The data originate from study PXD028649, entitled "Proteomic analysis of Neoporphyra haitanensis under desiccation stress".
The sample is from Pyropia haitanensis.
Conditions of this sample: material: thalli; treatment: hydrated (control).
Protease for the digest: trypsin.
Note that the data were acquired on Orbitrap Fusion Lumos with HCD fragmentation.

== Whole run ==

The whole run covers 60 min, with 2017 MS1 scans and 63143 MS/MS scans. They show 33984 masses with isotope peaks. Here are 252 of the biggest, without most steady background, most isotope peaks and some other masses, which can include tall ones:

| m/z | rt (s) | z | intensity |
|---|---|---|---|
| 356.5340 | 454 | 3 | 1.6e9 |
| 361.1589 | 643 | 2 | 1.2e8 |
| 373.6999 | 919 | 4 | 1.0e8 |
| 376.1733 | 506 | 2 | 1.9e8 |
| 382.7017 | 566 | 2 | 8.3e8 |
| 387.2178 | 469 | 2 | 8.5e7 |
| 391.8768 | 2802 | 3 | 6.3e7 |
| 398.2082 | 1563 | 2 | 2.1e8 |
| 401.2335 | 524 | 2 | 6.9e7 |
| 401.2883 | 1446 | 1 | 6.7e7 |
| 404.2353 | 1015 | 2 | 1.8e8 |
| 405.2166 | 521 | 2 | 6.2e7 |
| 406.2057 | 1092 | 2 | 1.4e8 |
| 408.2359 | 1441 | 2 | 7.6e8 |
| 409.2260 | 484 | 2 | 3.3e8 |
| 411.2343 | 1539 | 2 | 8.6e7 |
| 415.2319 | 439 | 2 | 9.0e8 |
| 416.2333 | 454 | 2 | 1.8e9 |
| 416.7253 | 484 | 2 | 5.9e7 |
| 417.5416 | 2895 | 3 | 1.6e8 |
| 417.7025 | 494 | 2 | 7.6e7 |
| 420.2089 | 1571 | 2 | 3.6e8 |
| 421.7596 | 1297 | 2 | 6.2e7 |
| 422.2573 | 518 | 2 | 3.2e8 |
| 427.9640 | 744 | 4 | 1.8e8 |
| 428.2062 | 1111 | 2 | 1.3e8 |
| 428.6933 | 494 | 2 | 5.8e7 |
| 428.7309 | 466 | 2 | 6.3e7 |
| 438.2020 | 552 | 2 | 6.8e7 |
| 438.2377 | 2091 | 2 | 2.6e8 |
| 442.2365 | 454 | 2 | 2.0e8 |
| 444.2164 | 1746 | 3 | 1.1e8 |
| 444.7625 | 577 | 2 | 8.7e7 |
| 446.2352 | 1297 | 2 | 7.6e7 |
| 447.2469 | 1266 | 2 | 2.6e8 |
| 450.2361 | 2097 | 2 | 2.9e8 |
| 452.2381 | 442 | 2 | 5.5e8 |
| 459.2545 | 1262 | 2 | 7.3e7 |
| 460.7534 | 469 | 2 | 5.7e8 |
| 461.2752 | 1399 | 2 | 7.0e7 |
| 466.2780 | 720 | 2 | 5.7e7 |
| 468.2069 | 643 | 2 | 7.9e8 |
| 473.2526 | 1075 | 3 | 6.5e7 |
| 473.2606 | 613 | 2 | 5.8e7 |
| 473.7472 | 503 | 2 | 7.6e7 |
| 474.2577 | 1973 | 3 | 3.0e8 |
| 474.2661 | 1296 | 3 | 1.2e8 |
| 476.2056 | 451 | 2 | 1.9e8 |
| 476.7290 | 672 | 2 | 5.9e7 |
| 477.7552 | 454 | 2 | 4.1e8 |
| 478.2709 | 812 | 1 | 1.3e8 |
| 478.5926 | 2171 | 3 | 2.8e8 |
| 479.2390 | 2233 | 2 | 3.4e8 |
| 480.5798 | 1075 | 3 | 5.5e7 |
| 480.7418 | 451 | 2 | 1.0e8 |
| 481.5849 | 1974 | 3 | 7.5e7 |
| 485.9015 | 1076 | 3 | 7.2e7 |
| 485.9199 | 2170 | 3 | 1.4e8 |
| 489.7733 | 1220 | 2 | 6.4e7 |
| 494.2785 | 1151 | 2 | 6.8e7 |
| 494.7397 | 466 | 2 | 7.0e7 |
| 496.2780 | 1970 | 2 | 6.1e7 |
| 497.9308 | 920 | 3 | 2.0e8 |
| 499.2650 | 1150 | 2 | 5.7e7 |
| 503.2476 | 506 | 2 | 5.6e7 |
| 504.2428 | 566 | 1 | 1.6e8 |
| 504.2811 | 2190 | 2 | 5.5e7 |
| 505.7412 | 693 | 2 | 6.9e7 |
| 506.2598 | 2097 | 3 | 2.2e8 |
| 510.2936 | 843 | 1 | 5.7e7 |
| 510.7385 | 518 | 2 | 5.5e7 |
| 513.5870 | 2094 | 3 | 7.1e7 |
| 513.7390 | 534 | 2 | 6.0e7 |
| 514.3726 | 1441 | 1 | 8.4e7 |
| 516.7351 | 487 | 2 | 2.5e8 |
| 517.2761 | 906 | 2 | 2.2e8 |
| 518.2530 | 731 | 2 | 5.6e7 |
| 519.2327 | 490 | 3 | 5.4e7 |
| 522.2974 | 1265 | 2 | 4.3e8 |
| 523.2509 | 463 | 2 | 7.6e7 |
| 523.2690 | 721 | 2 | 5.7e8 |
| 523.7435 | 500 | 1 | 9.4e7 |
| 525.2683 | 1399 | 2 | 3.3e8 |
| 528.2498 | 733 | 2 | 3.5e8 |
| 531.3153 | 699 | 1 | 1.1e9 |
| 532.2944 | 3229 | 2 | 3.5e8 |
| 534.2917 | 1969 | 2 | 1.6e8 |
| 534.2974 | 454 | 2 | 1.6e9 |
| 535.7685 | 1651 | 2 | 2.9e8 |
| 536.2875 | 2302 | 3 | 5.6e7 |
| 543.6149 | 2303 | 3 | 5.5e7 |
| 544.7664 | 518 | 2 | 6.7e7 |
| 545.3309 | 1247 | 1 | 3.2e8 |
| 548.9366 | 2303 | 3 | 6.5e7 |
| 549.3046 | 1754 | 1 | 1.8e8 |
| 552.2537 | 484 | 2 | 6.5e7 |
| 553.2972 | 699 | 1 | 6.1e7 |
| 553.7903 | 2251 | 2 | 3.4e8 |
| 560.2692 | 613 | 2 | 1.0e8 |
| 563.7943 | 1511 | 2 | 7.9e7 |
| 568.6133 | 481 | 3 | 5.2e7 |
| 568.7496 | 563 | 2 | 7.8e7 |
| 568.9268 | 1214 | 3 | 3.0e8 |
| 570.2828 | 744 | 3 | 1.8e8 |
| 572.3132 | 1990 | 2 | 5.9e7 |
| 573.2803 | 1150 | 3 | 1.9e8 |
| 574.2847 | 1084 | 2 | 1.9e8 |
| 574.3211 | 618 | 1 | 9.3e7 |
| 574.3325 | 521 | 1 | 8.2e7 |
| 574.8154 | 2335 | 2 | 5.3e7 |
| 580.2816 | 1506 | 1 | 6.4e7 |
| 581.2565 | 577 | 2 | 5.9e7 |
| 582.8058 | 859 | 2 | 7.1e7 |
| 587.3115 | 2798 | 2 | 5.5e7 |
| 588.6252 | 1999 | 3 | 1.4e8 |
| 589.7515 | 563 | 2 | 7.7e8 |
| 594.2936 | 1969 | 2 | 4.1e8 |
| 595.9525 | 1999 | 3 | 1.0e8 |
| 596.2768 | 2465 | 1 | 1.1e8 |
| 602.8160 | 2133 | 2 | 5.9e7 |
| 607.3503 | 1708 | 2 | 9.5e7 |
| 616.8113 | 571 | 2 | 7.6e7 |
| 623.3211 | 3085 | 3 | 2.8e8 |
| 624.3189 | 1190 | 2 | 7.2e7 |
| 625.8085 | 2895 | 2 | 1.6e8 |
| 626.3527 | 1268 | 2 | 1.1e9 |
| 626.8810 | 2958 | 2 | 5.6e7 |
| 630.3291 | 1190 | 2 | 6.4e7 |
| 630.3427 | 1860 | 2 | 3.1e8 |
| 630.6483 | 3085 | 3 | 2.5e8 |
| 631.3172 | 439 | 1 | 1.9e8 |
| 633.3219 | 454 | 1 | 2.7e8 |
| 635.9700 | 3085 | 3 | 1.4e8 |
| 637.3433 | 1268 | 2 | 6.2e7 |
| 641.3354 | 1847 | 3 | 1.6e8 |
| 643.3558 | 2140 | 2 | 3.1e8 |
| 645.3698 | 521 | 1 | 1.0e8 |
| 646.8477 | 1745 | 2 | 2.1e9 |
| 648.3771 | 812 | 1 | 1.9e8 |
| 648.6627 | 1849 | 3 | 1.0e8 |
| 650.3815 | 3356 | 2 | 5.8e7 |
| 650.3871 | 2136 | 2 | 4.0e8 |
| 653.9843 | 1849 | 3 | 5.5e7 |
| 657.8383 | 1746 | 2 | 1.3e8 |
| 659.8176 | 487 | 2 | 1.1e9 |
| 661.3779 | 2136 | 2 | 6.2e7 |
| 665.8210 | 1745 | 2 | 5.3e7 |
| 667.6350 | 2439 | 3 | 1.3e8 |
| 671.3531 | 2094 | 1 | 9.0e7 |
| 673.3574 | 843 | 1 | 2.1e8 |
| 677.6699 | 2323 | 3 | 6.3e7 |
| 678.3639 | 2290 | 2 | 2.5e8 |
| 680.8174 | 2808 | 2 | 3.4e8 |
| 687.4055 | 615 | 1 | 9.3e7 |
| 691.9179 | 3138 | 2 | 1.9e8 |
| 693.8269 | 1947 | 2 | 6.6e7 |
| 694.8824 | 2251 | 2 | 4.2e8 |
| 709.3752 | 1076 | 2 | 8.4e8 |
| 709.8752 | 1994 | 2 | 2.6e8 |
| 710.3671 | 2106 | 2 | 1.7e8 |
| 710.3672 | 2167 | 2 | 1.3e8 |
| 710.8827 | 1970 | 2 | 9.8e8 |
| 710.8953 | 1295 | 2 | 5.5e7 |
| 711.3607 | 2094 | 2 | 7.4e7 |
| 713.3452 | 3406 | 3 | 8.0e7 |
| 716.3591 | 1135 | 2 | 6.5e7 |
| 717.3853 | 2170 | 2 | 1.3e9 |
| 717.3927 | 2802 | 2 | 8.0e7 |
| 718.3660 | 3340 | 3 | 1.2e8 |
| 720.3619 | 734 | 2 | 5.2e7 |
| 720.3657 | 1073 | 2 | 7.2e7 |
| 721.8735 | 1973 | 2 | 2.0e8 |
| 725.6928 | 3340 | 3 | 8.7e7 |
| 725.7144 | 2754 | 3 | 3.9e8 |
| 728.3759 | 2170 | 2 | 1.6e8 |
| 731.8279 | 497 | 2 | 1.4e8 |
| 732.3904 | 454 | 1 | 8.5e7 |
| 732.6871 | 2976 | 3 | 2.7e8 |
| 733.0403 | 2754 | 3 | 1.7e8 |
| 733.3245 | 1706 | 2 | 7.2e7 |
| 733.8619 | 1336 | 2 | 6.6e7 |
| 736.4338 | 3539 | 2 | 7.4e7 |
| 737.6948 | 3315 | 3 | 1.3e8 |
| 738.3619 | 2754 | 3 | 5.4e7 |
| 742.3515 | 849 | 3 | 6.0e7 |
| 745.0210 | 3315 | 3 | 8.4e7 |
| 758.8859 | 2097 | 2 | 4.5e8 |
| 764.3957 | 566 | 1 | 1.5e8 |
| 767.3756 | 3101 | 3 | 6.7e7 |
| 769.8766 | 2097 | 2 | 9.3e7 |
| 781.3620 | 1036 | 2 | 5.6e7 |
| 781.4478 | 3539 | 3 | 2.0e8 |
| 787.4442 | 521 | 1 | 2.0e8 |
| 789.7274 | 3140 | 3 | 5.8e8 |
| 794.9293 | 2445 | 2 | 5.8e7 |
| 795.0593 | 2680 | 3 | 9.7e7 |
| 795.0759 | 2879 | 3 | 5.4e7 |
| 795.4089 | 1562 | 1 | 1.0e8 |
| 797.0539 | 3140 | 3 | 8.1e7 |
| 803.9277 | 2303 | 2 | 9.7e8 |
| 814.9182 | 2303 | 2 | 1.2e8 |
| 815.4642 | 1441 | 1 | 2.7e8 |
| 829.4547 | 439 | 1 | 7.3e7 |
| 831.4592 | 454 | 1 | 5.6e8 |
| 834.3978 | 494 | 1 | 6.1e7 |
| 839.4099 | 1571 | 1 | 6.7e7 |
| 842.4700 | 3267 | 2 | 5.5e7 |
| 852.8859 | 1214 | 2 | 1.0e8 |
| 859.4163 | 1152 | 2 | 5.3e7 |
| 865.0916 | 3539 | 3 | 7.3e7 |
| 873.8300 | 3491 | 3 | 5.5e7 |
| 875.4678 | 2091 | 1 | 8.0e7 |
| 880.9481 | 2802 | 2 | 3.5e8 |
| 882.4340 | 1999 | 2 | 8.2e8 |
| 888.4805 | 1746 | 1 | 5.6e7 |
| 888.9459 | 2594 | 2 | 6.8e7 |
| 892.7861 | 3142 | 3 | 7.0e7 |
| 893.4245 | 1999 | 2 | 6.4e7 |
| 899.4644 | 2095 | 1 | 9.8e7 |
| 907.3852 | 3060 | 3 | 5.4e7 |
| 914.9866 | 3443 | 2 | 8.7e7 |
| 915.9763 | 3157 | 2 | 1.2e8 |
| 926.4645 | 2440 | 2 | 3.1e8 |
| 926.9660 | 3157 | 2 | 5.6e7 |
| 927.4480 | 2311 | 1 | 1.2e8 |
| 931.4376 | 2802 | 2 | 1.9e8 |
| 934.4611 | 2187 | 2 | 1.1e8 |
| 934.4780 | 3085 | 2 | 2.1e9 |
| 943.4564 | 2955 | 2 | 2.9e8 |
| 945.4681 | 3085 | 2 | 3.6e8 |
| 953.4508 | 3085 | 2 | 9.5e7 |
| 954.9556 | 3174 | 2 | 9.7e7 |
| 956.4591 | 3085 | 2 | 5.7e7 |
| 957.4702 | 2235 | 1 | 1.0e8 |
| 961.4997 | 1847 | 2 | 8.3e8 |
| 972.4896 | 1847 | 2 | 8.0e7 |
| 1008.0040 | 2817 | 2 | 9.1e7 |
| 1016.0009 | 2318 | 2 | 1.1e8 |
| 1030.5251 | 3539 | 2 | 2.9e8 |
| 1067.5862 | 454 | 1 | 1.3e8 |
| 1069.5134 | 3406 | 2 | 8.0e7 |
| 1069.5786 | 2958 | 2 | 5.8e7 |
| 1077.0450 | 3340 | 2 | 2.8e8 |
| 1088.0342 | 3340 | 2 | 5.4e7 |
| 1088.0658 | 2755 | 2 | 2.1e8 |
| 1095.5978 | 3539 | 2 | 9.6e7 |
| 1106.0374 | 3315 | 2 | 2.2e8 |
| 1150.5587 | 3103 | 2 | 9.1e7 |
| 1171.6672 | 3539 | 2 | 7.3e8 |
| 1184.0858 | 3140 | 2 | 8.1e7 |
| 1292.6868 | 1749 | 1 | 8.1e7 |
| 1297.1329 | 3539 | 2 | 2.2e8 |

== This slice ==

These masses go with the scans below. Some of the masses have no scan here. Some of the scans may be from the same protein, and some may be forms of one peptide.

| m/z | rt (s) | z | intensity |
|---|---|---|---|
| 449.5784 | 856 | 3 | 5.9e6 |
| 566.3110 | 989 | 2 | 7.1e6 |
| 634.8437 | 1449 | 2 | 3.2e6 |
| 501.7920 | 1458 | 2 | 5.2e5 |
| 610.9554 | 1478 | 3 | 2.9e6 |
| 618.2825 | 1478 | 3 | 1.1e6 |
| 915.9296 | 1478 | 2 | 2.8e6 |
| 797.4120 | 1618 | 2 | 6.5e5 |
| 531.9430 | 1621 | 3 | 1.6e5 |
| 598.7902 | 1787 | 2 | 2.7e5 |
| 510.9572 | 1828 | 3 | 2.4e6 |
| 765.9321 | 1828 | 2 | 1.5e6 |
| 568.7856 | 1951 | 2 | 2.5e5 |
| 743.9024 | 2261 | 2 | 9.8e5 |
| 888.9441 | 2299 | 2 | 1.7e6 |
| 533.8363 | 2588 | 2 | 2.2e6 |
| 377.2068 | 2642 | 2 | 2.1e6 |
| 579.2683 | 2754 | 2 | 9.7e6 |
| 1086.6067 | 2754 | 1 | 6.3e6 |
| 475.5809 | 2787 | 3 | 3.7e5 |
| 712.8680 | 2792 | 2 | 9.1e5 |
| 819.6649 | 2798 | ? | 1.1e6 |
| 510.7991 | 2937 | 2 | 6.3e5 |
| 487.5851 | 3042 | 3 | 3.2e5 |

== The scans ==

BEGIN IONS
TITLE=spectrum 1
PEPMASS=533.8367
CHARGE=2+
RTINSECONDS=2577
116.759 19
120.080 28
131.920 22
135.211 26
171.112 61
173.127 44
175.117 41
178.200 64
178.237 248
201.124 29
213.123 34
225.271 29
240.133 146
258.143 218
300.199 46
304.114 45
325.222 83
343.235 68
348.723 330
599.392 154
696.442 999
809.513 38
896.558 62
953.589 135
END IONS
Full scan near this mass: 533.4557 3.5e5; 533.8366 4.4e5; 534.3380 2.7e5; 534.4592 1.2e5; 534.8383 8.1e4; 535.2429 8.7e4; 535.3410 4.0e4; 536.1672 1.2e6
Assignment: LGSLPPLTIR (confidence 0.99)
Interpreted peaks: 171.112 [b2] | 173.127 [int(SL-CO)] | 175.117 [y1] | 201.124 [int(SL)] | 240.133 [b3-H2O] | 258.143 [b3] | 300.199 [y5^2] | 348.723 [y6^2] | 599.392 [y5] | 696.442 [y6] | 809.513 [y7] | 896.558 [y8] | 953.589 [y9]

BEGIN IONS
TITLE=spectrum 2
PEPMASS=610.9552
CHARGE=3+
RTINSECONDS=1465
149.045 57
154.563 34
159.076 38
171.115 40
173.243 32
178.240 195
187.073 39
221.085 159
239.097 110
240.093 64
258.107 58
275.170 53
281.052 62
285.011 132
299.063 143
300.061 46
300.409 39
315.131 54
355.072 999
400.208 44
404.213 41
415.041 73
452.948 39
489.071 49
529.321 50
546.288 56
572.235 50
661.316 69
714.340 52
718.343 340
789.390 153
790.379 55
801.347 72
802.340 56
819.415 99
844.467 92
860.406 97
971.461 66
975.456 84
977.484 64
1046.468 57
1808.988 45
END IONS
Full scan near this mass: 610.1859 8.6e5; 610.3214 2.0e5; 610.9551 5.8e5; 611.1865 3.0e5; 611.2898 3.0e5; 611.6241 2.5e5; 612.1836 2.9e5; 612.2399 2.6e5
Assignment: AVTGAAQDAADAAGDAAEGAK (confidence 0.99)
Interpreted peaks: 171.115 [b2] | 258.107 [int(DAA)] | 275.170 [y3] | 315.131 [int(AQD)] | 404.213 [y4] | 546.288 [y6] | 661.316 [y7] | 714.340 [b8] | 718.343 [y8] | 860.406 [y10] | 971.461 [b11] | 975.456 [y11] | 1046.468 [y12]

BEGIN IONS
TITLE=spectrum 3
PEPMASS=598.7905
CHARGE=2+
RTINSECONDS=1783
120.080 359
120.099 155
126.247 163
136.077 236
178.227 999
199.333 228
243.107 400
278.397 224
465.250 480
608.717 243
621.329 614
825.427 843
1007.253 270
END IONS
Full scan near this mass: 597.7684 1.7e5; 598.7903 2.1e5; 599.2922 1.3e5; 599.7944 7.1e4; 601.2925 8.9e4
Assignment: AGNEGFGVGNFK (confidence 0.90)
Interpreted peaks: 120.080 [imm. F] | 243.107 [b3] | 465.250 [y4] | 621.329 [y6] | 825.427 [y8]

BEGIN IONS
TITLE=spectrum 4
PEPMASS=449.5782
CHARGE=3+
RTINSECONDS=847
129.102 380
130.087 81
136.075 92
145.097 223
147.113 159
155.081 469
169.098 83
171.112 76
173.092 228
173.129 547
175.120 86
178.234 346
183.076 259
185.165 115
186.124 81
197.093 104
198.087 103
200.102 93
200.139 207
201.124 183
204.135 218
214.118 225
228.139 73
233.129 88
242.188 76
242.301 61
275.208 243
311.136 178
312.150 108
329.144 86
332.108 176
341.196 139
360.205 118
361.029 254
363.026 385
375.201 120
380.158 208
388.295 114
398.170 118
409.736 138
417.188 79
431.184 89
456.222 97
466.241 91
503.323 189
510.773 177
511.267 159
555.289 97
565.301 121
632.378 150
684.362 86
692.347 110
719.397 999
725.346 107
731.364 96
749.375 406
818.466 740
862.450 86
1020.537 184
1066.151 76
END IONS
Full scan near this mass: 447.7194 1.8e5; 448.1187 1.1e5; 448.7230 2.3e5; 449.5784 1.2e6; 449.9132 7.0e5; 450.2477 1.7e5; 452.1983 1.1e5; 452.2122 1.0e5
Assignment: EAQSIVSEDIKK (confidence 0.99)
Interpreted peaks: 129.102 [y1-H2O] | 130.087 [y1-NH3] | 147.113 [y1] | 173.092 [a2] | 183.076 [b2-H2O] | 275.208 [y2] | 311.136 [b3-H2O] | 329.144 [b3] | 332.108 [int(SED)] | 360.205 [y6^2] | 388.295 [y3] | 398.170 [b4-H2O] | 409.736 [y7^2] | 503.323 [y4] | 565.301 [y10-NH3^2] | 719.397 [y6] | 818.466 [y7]

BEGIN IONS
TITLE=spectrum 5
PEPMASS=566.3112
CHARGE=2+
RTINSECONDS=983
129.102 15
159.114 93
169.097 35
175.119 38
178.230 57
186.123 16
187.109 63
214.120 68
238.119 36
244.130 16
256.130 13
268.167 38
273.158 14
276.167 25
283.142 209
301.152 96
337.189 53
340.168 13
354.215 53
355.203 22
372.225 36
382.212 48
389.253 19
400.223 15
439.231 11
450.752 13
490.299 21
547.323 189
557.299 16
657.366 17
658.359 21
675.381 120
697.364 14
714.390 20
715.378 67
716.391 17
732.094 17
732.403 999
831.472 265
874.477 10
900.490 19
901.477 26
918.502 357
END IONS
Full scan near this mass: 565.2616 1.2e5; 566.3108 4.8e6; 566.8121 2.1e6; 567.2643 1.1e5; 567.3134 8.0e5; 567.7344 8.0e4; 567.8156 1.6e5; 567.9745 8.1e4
Assignment: GGVSVGQGTLTR (confidence 0.99)
Interpreted peaks: 159.114 [int(VS-CO)] | 169.097 [int(VS-H2O)] | 175.119 [y1] | 186.123 [a3] | 187.109 [int(VS)] | 214.120 [b3] | 244.130 [int(GVS)] | 273.158 [a4] | 276.167 [y2] | 283.142 [b4-H2O] | 301.152 [b4] | 372.225 [y3-NH3] | 382.212 [b5-H2O] | 389.253 [y3] | 400.223 [b5] | 439.231 [b6-H2O] | 450.752 [y9-H2O^2] | 490.299 [y4] | 547.323 [y5] | 657.366 [y6-H2O] | 658.359 [y6-NH3] | 675.381 [y6] | 714.390 [y7-H2O] | 715.378 [y7-NH3] | 732.403 [y7] | 831.472 [y8] | 900.490 [y9-H2O] | 901.477 [y9-NH3] | 918.502 [y9]

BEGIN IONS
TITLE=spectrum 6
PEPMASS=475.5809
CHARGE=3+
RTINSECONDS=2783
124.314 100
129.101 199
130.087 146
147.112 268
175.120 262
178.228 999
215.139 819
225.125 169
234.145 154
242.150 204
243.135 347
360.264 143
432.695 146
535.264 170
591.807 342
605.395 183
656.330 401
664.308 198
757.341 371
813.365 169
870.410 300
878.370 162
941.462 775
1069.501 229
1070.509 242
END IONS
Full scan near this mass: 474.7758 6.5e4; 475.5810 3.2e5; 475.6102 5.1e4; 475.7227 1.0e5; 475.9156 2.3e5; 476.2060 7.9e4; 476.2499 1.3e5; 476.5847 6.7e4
Assignment: LEIQAIADDISSK + a sodium ion in place of a proton (+21.982 Da) (site open) (confidence 0.90)
Interpreted peaks: 130.087 [y1-NH3] | 147.112 [y1] | 215.139 [a2] | 225.125 [b2-H2O] | 234.145 [y2] | 242.150 [int(IQ)] | 243.135 [b2] | 535.264 [y10^2] | 591.807 [y11^2] | 656.330 [y12^2] | 757.341 [y7] | 870.410 [y8] | 941.462 [y9] | 1069.501 [y10] | 1070.509 [y10 isotope]

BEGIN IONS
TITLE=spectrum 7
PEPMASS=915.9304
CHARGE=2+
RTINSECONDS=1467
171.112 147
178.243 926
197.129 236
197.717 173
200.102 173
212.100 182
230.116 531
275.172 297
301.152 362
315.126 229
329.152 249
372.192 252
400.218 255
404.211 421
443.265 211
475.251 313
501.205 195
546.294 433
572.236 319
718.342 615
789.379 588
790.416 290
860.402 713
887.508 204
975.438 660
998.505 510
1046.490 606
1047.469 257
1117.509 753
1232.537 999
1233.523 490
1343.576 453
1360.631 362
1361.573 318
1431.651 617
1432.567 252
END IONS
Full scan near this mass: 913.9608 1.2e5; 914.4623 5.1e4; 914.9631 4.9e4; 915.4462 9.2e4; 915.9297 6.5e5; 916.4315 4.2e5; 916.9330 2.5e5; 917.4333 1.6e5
Same neutral mass as scan 2, in a different charge state and at about the same time. The peaks in common include that scan's b2, y3, y4, y6, y8, y10, y11 and y12.
Assignment: AVTGAAQDAADAAGDAAEGAK (confidence 0.99)
Interpreted peaks: 171.112 [b2] | 200.102 [int(AQ)] | 230.116 [int(TGA)] | 275.172 [y3] | 301.152 [int(TGAA)] | 400.218 [b5] | 404.211 [y4] | 475.251 [y5] | 546.294 [y6] | 718.342 [y8] | 789.379 [y9] | 860.402 [y10] | 975.438 [y11] | 1046.490 [y12] | 1117.509 [y13] | 1232.537 [y14] | 1343.576 [y15-NH3] | 1431.651 [y16]

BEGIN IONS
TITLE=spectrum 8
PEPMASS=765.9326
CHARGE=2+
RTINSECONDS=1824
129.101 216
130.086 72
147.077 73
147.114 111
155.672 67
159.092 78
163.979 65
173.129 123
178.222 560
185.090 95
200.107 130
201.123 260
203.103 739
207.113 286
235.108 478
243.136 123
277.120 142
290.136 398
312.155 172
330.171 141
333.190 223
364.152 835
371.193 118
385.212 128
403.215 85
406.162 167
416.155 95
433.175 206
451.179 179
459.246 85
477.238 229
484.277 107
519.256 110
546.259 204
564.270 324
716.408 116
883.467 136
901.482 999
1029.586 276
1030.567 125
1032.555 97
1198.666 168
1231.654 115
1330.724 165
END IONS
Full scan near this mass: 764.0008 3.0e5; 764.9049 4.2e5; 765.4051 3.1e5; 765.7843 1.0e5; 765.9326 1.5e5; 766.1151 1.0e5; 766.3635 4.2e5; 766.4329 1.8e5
Assignment: VTSTLKPLTQEWK (confidence 0.99)
Interpreted peaks: 129.101 [y1-H2O] | 130.086 [y1-NH3] | 147.114 [y1] | 159.092 [imm. W] | 173.129 [a2] | 201.123 [b2] | 290.136 [int(TST)] | 333.190 [y2] | 371.193 [b4-H2O] | 484.277 [b5-H2O] | 716.408 [y12^2] | 883.467 [y7-H2O] | 901.482 [y7] | 1029.586 [y8] | 1198.666 [b11] | 1330.724 [y11]

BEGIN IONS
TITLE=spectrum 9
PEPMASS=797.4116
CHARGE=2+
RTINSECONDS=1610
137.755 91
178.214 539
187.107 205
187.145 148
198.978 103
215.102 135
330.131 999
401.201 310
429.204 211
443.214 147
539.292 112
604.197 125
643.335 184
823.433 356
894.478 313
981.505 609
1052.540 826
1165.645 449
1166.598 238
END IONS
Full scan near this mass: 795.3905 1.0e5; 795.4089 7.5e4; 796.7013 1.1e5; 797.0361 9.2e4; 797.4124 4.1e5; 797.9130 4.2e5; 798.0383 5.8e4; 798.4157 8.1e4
Assignment: VDDVIASAGVQQTYK (confidence 0.99)
Interpreted peaks: 187.107 [a2] | 215.102 [b2] | 330.131 [b3] | 429.204 [b4] | 443.214 [int(DDVI)] | 539.292 [y4] | 823.433 [y7] | 894.478 [y8] | 981.505 [y9] | 1052.540 [y10]

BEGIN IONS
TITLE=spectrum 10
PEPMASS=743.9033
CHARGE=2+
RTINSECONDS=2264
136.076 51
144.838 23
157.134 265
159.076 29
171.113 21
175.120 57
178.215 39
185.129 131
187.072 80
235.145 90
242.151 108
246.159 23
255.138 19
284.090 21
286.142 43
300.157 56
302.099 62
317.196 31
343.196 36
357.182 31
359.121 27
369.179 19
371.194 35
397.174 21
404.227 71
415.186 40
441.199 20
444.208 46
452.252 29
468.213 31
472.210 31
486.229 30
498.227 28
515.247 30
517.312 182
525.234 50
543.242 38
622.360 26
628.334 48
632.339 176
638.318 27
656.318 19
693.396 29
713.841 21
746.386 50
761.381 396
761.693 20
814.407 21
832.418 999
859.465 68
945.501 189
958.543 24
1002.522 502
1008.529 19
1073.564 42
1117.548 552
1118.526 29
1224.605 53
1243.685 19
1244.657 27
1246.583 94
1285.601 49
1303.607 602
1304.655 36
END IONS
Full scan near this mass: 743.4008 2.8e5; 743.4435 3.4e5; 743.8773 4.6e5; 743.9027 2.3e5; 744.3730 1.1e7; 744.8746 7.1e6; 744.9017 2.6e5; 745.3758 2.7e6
Assignment: IEGLDVISTGPAGTR via the M+1 peak (confidence 0.80)
Interpreted peaks: 175.120 [y1] | 300.157 [b3] | 404.227 [y4] | 746.386 [y8] | 859.465 [y9] | 958.543 [y10] | 1073.564 [y11] | 1243.685 [y13]

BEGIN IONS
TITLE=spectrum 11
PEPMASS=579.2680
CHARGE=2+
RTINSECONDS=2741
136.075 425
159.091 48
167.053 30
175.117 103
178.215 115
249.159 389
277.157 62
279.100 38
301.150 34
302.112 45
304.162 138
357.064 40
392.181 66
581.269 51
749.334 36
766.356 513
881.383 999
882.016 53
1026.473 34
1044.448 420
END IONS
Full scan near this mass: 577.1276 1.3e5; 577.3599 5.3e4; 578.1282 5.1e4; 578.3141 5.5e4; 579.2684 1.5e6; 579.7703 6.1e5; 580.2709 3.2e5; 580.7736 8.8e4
Assignment: IYDWFEER (confidence 0.99)
Interpreted peaks: 136.075 [imm. Y] | 159.091 [imm. W] | 175.117 [y1] | 249.159 [a2] | 277.157 [b2] | 279.100 [int(YD)] | 304.162 [y2] | 392.181 [b3] | 749.334 [y5-NH3] | 766.356 [y5] | 881.383 [y6] | 1044.448 [y7]

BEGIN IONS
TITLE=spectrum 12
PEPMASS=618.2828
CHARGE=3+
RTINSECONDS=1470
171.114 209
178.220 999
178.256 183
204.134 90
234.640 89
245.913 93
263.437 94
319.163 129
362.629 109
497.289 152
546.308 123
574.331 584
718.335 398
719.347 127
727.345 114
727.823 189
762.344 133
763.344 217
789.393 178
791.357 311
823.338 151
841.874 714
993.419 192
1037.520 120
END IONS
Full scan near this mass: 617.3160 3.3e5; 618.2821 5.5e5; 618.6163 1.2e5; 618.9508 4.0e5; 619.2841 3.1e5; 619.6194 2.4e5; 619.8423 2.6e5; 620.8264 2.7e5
Assignment: AVTGAAQDAADAAGDAAEGAK, carrying a sodium ion in place of a proton (+21.982 Da) at an undetermined site (confidence 0.40)
Interpreted peaks: 171.114 [b2] | 718.335 [y8] | 791.357 [y18^2] | 841.874 [y19^2] | 993.419 [b11]

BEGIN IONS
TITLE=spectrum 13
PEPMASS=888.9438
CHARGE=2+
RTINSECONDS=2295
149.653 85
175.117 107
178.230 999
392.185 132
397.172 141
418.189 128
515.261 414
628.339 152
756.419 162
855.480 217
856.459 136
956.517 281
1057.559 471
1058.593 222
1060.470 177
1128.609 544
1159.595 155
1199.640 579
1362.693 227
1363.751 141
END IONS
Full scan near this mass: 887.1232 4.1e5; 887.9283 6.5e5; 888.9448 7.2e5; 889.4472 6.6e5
Assignment: EGIDYAATTVQLPGGER (confidence 0.99)
Interpreted peaks: 175.117 [y1] | 392.185 [int(IDY)] | 397.172 [b4-H2O] | 515.261 [y5] | 628.339 [y6] | 855.480 [y8] | 956.517 [y9] | 1057.559 [y10] | 1128.609 [y11] | 1199.640 [y12] | 1362.693 [y13]

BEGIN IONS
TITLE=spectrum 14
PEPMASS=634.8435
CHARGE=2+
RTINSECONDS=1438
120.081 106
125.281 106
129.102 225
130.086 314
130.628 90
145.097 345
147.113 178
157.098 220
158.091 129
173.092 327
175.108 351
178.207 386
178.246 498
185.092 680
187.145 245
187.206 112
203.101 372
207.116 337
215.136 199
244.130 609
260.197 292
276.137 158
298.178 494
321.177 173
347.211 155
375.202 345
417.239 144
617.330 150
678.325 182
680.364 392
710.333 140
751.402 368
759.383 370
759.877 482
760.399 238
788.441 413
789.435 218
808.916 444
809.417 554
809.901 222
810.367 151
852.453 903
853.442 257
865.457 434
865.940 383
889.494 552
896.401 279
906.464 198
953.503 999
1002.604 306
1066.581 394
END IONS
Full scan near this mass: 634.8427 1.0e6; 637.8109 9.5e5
Assignment: TTLTTASSM(+15.99)LVK (confidence 0.99)
Interpreted peaks: 129.102 [y1-H2O] | 130.086 [y1-NH3] | 147.113 [y1] | 175.108 [a2] | 185.092 [b2-H2O] | 203.101 [b2] | 298.178 [b3-H2O] | 417.239 [b4] | 680.364 [y6] | 751.402 [y7] | 852.453 [y8] | 889.494 [y9-CH4SO] | 953.503 [y9] | 1066.581 [y10]

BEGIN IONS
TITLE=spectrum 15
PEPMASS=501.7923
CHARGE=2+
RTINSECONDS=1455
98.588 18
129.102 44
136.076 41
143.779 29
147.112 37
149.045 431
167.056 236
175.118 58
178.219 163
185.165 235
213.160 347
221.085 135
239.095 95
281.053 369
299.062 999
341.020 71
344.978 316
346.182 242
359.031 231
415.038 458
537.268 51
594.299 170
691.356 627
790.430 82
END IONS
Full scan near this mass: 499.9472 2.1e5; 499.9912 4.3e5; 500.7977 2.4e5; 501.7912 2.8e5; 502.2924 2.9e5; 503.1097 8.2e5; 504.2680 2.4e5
Assignment: VLVPGAAYGR (confidence 0.90)
Interpreted peaks: 136.076 [imm. Y] | 175.118 [y1] | 185.165 [a2] | 213.160 [b2] | 346.182 [y7^2] | 537.268 [y5] | 594.299 [y6] | 691.356 [y7] | 790.430 [y8]

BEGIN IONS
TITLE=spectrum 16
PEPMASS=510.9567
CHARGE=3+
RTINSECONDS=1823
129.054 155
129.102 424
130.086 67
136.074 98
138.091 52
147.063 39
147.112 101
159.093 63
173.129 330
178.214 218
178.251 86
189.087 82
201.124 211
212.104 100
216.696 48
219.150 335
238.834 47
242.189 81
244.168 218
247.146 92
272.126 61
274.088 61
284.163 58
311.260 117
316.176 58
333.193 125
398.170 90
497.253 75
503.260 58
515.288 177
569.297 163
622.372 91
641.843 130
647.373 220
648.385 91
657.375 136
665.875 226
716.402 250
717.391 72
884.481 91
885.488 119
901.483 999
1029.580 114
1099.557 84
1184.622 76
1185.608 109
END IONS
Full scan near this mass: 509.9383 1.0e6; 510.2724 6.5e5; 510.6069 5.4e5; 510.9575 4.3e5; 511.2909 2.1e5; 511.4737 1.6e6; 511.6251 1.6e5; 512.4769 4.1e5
The same neutral mass as scan 8, in a different charge state and at about the same time. Recurring here: scan 8's b2, y1, y2, y7, y8 and y12^2.
Assignment: VTSTLKPLTQEWK (confidence 0.99)
Interpreted peaks: 129.102 [y1-H2O] | 130.086 [y1-NH3] | 147.112 [y1] | 159.093 [imm. W] | 173.129 [a2] | 201.124 [b2] | 333.193 [y2] | 515.288 [y8^2] | 569.297 [int(PLTQE)] | 665.875 [y11^2] | 716.402 [y12^2] | 901.483 [y7] | 1029.580 [y8]

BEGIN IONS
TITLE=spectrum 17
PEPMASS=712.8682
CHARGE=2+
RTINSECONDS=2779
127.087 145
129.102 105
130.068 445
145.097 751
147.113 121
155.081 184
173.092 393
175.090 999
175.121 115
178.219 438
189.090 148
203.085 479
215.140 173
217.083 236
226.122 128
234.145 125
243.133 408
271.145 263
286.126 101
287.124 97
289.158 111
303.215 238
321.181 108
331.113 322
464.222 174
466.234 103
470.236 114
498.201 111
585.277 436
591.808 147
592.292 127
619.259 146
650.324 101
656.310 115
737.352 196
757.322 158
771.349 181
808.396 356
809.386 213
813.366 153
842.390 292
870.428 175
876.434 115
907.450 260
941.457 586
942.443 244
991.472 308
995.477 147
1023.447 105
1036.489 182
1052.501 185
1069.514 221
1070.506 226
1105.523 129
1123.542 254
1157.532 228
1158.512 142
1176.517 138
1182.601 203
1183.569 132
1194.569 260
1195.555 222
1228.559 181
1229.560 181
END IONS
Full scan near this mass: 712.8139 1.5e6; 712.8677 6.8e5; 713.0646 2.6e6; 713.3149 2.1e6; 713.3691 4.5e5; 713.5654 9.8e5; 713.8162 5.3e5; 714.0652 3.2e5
The same neutral mass as scan 6, at another charge and at about the same time. Recurring here: that scan's b2, y1, y2, y8, y9, y10 and y11^2.
Assignment: LEIQAIADDISSK + a sodium ion in place of a proton (+21.982 Da) (site open) (confidence 0.90)
Interpreted peaks: 129.102 [y1-H2O] | 147.113 [y1] | 215.140 [a2] | 234.145 [y2] | 243.133 [b2] | 321.181 [y3] | 591.808 [y11^2] | 757.322 [y7] | 870.428 [y8] | 876.434 [b8] | 941.457 [y9] | 991.472 [b9] | 1052.501 [y10-NH3] | 1069.514 [y10] | 1182.601 [y11]

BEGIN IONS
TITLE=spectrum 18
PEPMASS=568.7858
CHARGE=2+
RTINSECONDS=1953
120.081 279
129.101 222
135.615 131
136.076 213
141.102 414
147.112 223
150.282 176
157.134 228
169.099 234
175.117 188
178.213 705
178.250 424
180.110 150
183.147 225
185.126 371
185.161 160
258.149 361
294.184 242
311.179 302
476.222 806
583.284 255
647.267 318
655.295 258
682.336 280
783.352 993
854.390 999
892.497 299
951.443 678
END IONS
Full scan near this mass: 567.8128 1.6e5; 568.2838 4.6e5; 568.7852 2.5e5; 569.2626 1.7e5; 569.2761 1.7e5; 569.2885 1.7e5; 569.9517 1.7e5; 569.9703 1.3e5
Assignment: ALPAGADFSMR via the M+1 peak (confidence 0.99)
Interpreted peaks: 120.081 [imm. F] | 141.102 [int(PA-CO)] | 157.134 [a2] | 169.099 [int(PA)] | 175.117 [y1] | 185.126 [b2] | 476.222 [y9^2] | 655.295 [y5] | 783.352 [y7] | 854.390 [y8] | 951.443 [y9]

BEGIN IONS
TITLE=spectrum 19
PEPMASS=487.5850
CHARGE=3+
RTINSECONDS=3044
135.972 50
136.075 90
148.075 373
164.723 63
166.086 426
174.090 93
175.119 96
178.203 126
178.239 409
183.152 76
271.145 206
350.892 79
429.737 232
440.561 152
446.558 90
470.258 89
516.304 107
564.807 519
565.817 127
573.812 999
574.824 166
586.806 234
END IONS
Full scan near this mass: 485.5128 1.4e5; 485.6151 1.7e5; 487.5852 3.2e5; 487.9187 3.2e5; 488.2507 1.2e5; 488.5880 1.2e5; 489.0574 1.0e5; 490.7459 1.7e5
Assignment: none found

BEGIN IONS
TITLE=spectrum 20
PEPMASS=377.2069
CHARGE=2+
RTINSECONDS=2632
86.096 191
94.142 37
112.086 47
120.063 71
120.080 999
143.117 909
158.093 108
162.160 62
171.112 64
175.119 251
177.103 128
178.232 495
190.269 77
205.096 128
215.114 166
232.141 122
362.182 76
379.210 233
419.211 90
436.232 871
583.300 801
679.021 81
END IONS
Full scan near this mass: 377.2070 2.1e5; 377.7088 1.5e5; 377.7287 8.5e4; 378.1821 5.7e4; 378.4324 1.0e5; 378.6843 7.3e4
Assignment: GLFGFGR (confidence 0.90)
Interpreted peaks: 86.096 [imm. L/I] | 112.086 [imm. R-NH3] | 120.080 [imm. F] | 143.117 [a2] | 158.093 [y1-NH3] | 171.112 [b2] | 175.119 [y1] | 177.103 [int(FG-CO)] | 205.096 [int(FG)] | 215.114 [y2-NH3] | 232.141 [y2] | 362.182 [y3-NH3] | 379.210 [y3] | 436.232 [y4] | 583.300 [y5]

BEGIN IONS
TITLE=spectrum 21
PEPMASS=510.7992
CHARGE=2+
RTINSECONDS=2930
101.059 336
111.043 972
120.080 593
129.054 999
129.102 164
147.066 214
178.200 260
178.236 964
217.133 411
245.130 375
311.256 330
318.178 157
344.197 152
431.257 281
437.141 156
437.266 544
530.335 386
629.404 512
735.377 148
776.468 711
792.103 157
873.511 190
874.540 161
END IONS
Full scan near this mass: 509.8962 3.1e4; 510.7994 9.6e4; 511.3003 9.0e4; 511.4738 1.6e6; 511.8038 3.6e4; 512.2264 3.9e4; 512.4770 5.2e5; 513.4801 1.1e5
Assignment: FPFVVLGNK (confidence 0.99)
Interpreted peaks: 120.080 [imm. F] | 129.102 [y1-H2O] | 217.133 [a2] | 245.130 [b2] | 318.178 [y3] | 344.197 [int(PFV)] | 431.257 [y4] | 437.266 [y8^2] | 530.335 [y5] | 629.404 [y6] | 776.468 [y7] | 873.511 [y8]

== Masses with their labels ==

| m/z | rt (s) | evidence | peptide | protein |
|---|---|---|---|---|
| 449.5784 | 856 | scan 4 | EAQSIVSEDIKK | atpG |
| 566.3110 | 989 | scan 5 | GGVSVGQGTLTR | petB |
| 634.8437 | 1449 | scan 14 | TTLTTASSM(+15.99)LVK | atpG |
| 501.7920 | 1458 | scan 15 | VLVPGAAYGR | Uncharacterized protein (A0ACC3C3K2) |
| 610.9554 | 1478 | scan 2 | AVTGAAQDAADAAGDAAEGAK | Uncharacterized protein (A0ACC3BLM8) |
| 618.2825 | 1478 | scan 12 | AVTGAAQDAADAAGDAAEGAK with a sodium ion in place of a proton (+21.982 Da) (unlocalised) (only a guess) | Uncharacterized protein (A0ACC3BLM8), if the peptide is right |
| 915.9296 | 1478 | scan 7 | AVTGAAQDAADAAGDAAEGAK | Uncharacterized protein (A0ACC3BLM8) |
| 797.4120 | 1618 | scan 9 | VDDVIASAGVQQTYK | Uncharacterized protein (A0ACC3BLM8) |
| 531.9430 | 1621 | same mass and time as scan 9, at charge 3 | VDDVIASAGVQQTYK | Uncharacterized protein (A0ACC3BLM8) |
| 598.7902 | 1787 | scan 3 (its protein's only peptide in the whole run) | AGNEGFGVGNFK | Uncharacterized protein (A0ACC3C576) (rests on one peptide) |
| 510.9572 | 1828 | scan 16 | VTSTLKPLTQEWK | Uncharacterized protein (A0ACC3BLM8) |
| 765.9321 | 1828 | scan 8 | VTSTLKPLTQEWK | Uncharacterized protein (A0ACC3BLM8) |
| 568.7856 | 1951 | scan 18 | ALPAGADFSMR via the M+1 peak | Uncharacterized protein (A0ACC3C3K2) |
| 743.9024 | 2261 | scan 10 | IEGLDVISTGPAGTR via the M+1 peak (uncertain) | Uncharacterized protein (A0ACC3BKA0), if the peptide is right |
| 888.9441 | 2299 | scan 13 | EGIDYAATTVQLPGGER | psbO |
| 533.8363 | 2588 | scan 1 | LGSLPPLTIR | Uncharacterized protein (A0ACC3BLM8) |
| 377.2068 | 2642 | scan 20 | GLFGFGR | Uncharacterized protein (A0ACC3BLM8) |
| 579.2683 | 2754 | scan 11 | IYDWFEER | petB |
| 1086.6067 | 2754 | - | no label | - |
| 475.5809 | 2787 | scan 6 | LEIQAIADDISSK with a sodium ion in place of a proton (+21.982 Da); the site is not settled | petB |
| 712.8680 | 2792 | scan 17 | LEIQAIADDISSK and a sodium ion in place of a proton (+21.982 Da), position not fixed by the fragments | petB |
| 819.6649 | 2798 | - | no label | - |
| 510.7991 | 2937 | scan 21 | FPFVVLGNK | Uncharacterized protein (A0ACC3C7D3) |
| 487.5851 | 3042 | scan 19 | no label | - |

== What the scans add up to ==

- Scans 1, 2, 7, 8, 9, 16 and 20: 5 peptides of Uncharacterized protein (I4F81_001470, A0ACC3BLM8, Pyropia yezoensis). These scans cover residues 128-134, 328-348, 602-614 and 679-703 of its 723 residues. Scan 12 may belong here too.
- Scans 4 and 14: 2 peptides of ATP synthase subunit b', chloroplastic (atpG, M9PQX2, Pyropia haitanensis). These scans cover residues 58-69 and 98-109 of its 159 residues.
- Scans 5, 6, 11 and 17: 3 peptides of Cytochrome b6 (petB, Q1XDE6, Pyropia yezoensis). These scans cover residues 4-24 and 171-182 of its 215 residues.
- Scans 15 and 18: 2 peptides of Uncharacterized protein (I4F81_007244, A0ACC3C3K2, Pyropia yezoensis). These scans cover residues 458-467 and 535-545 of its 664 residues.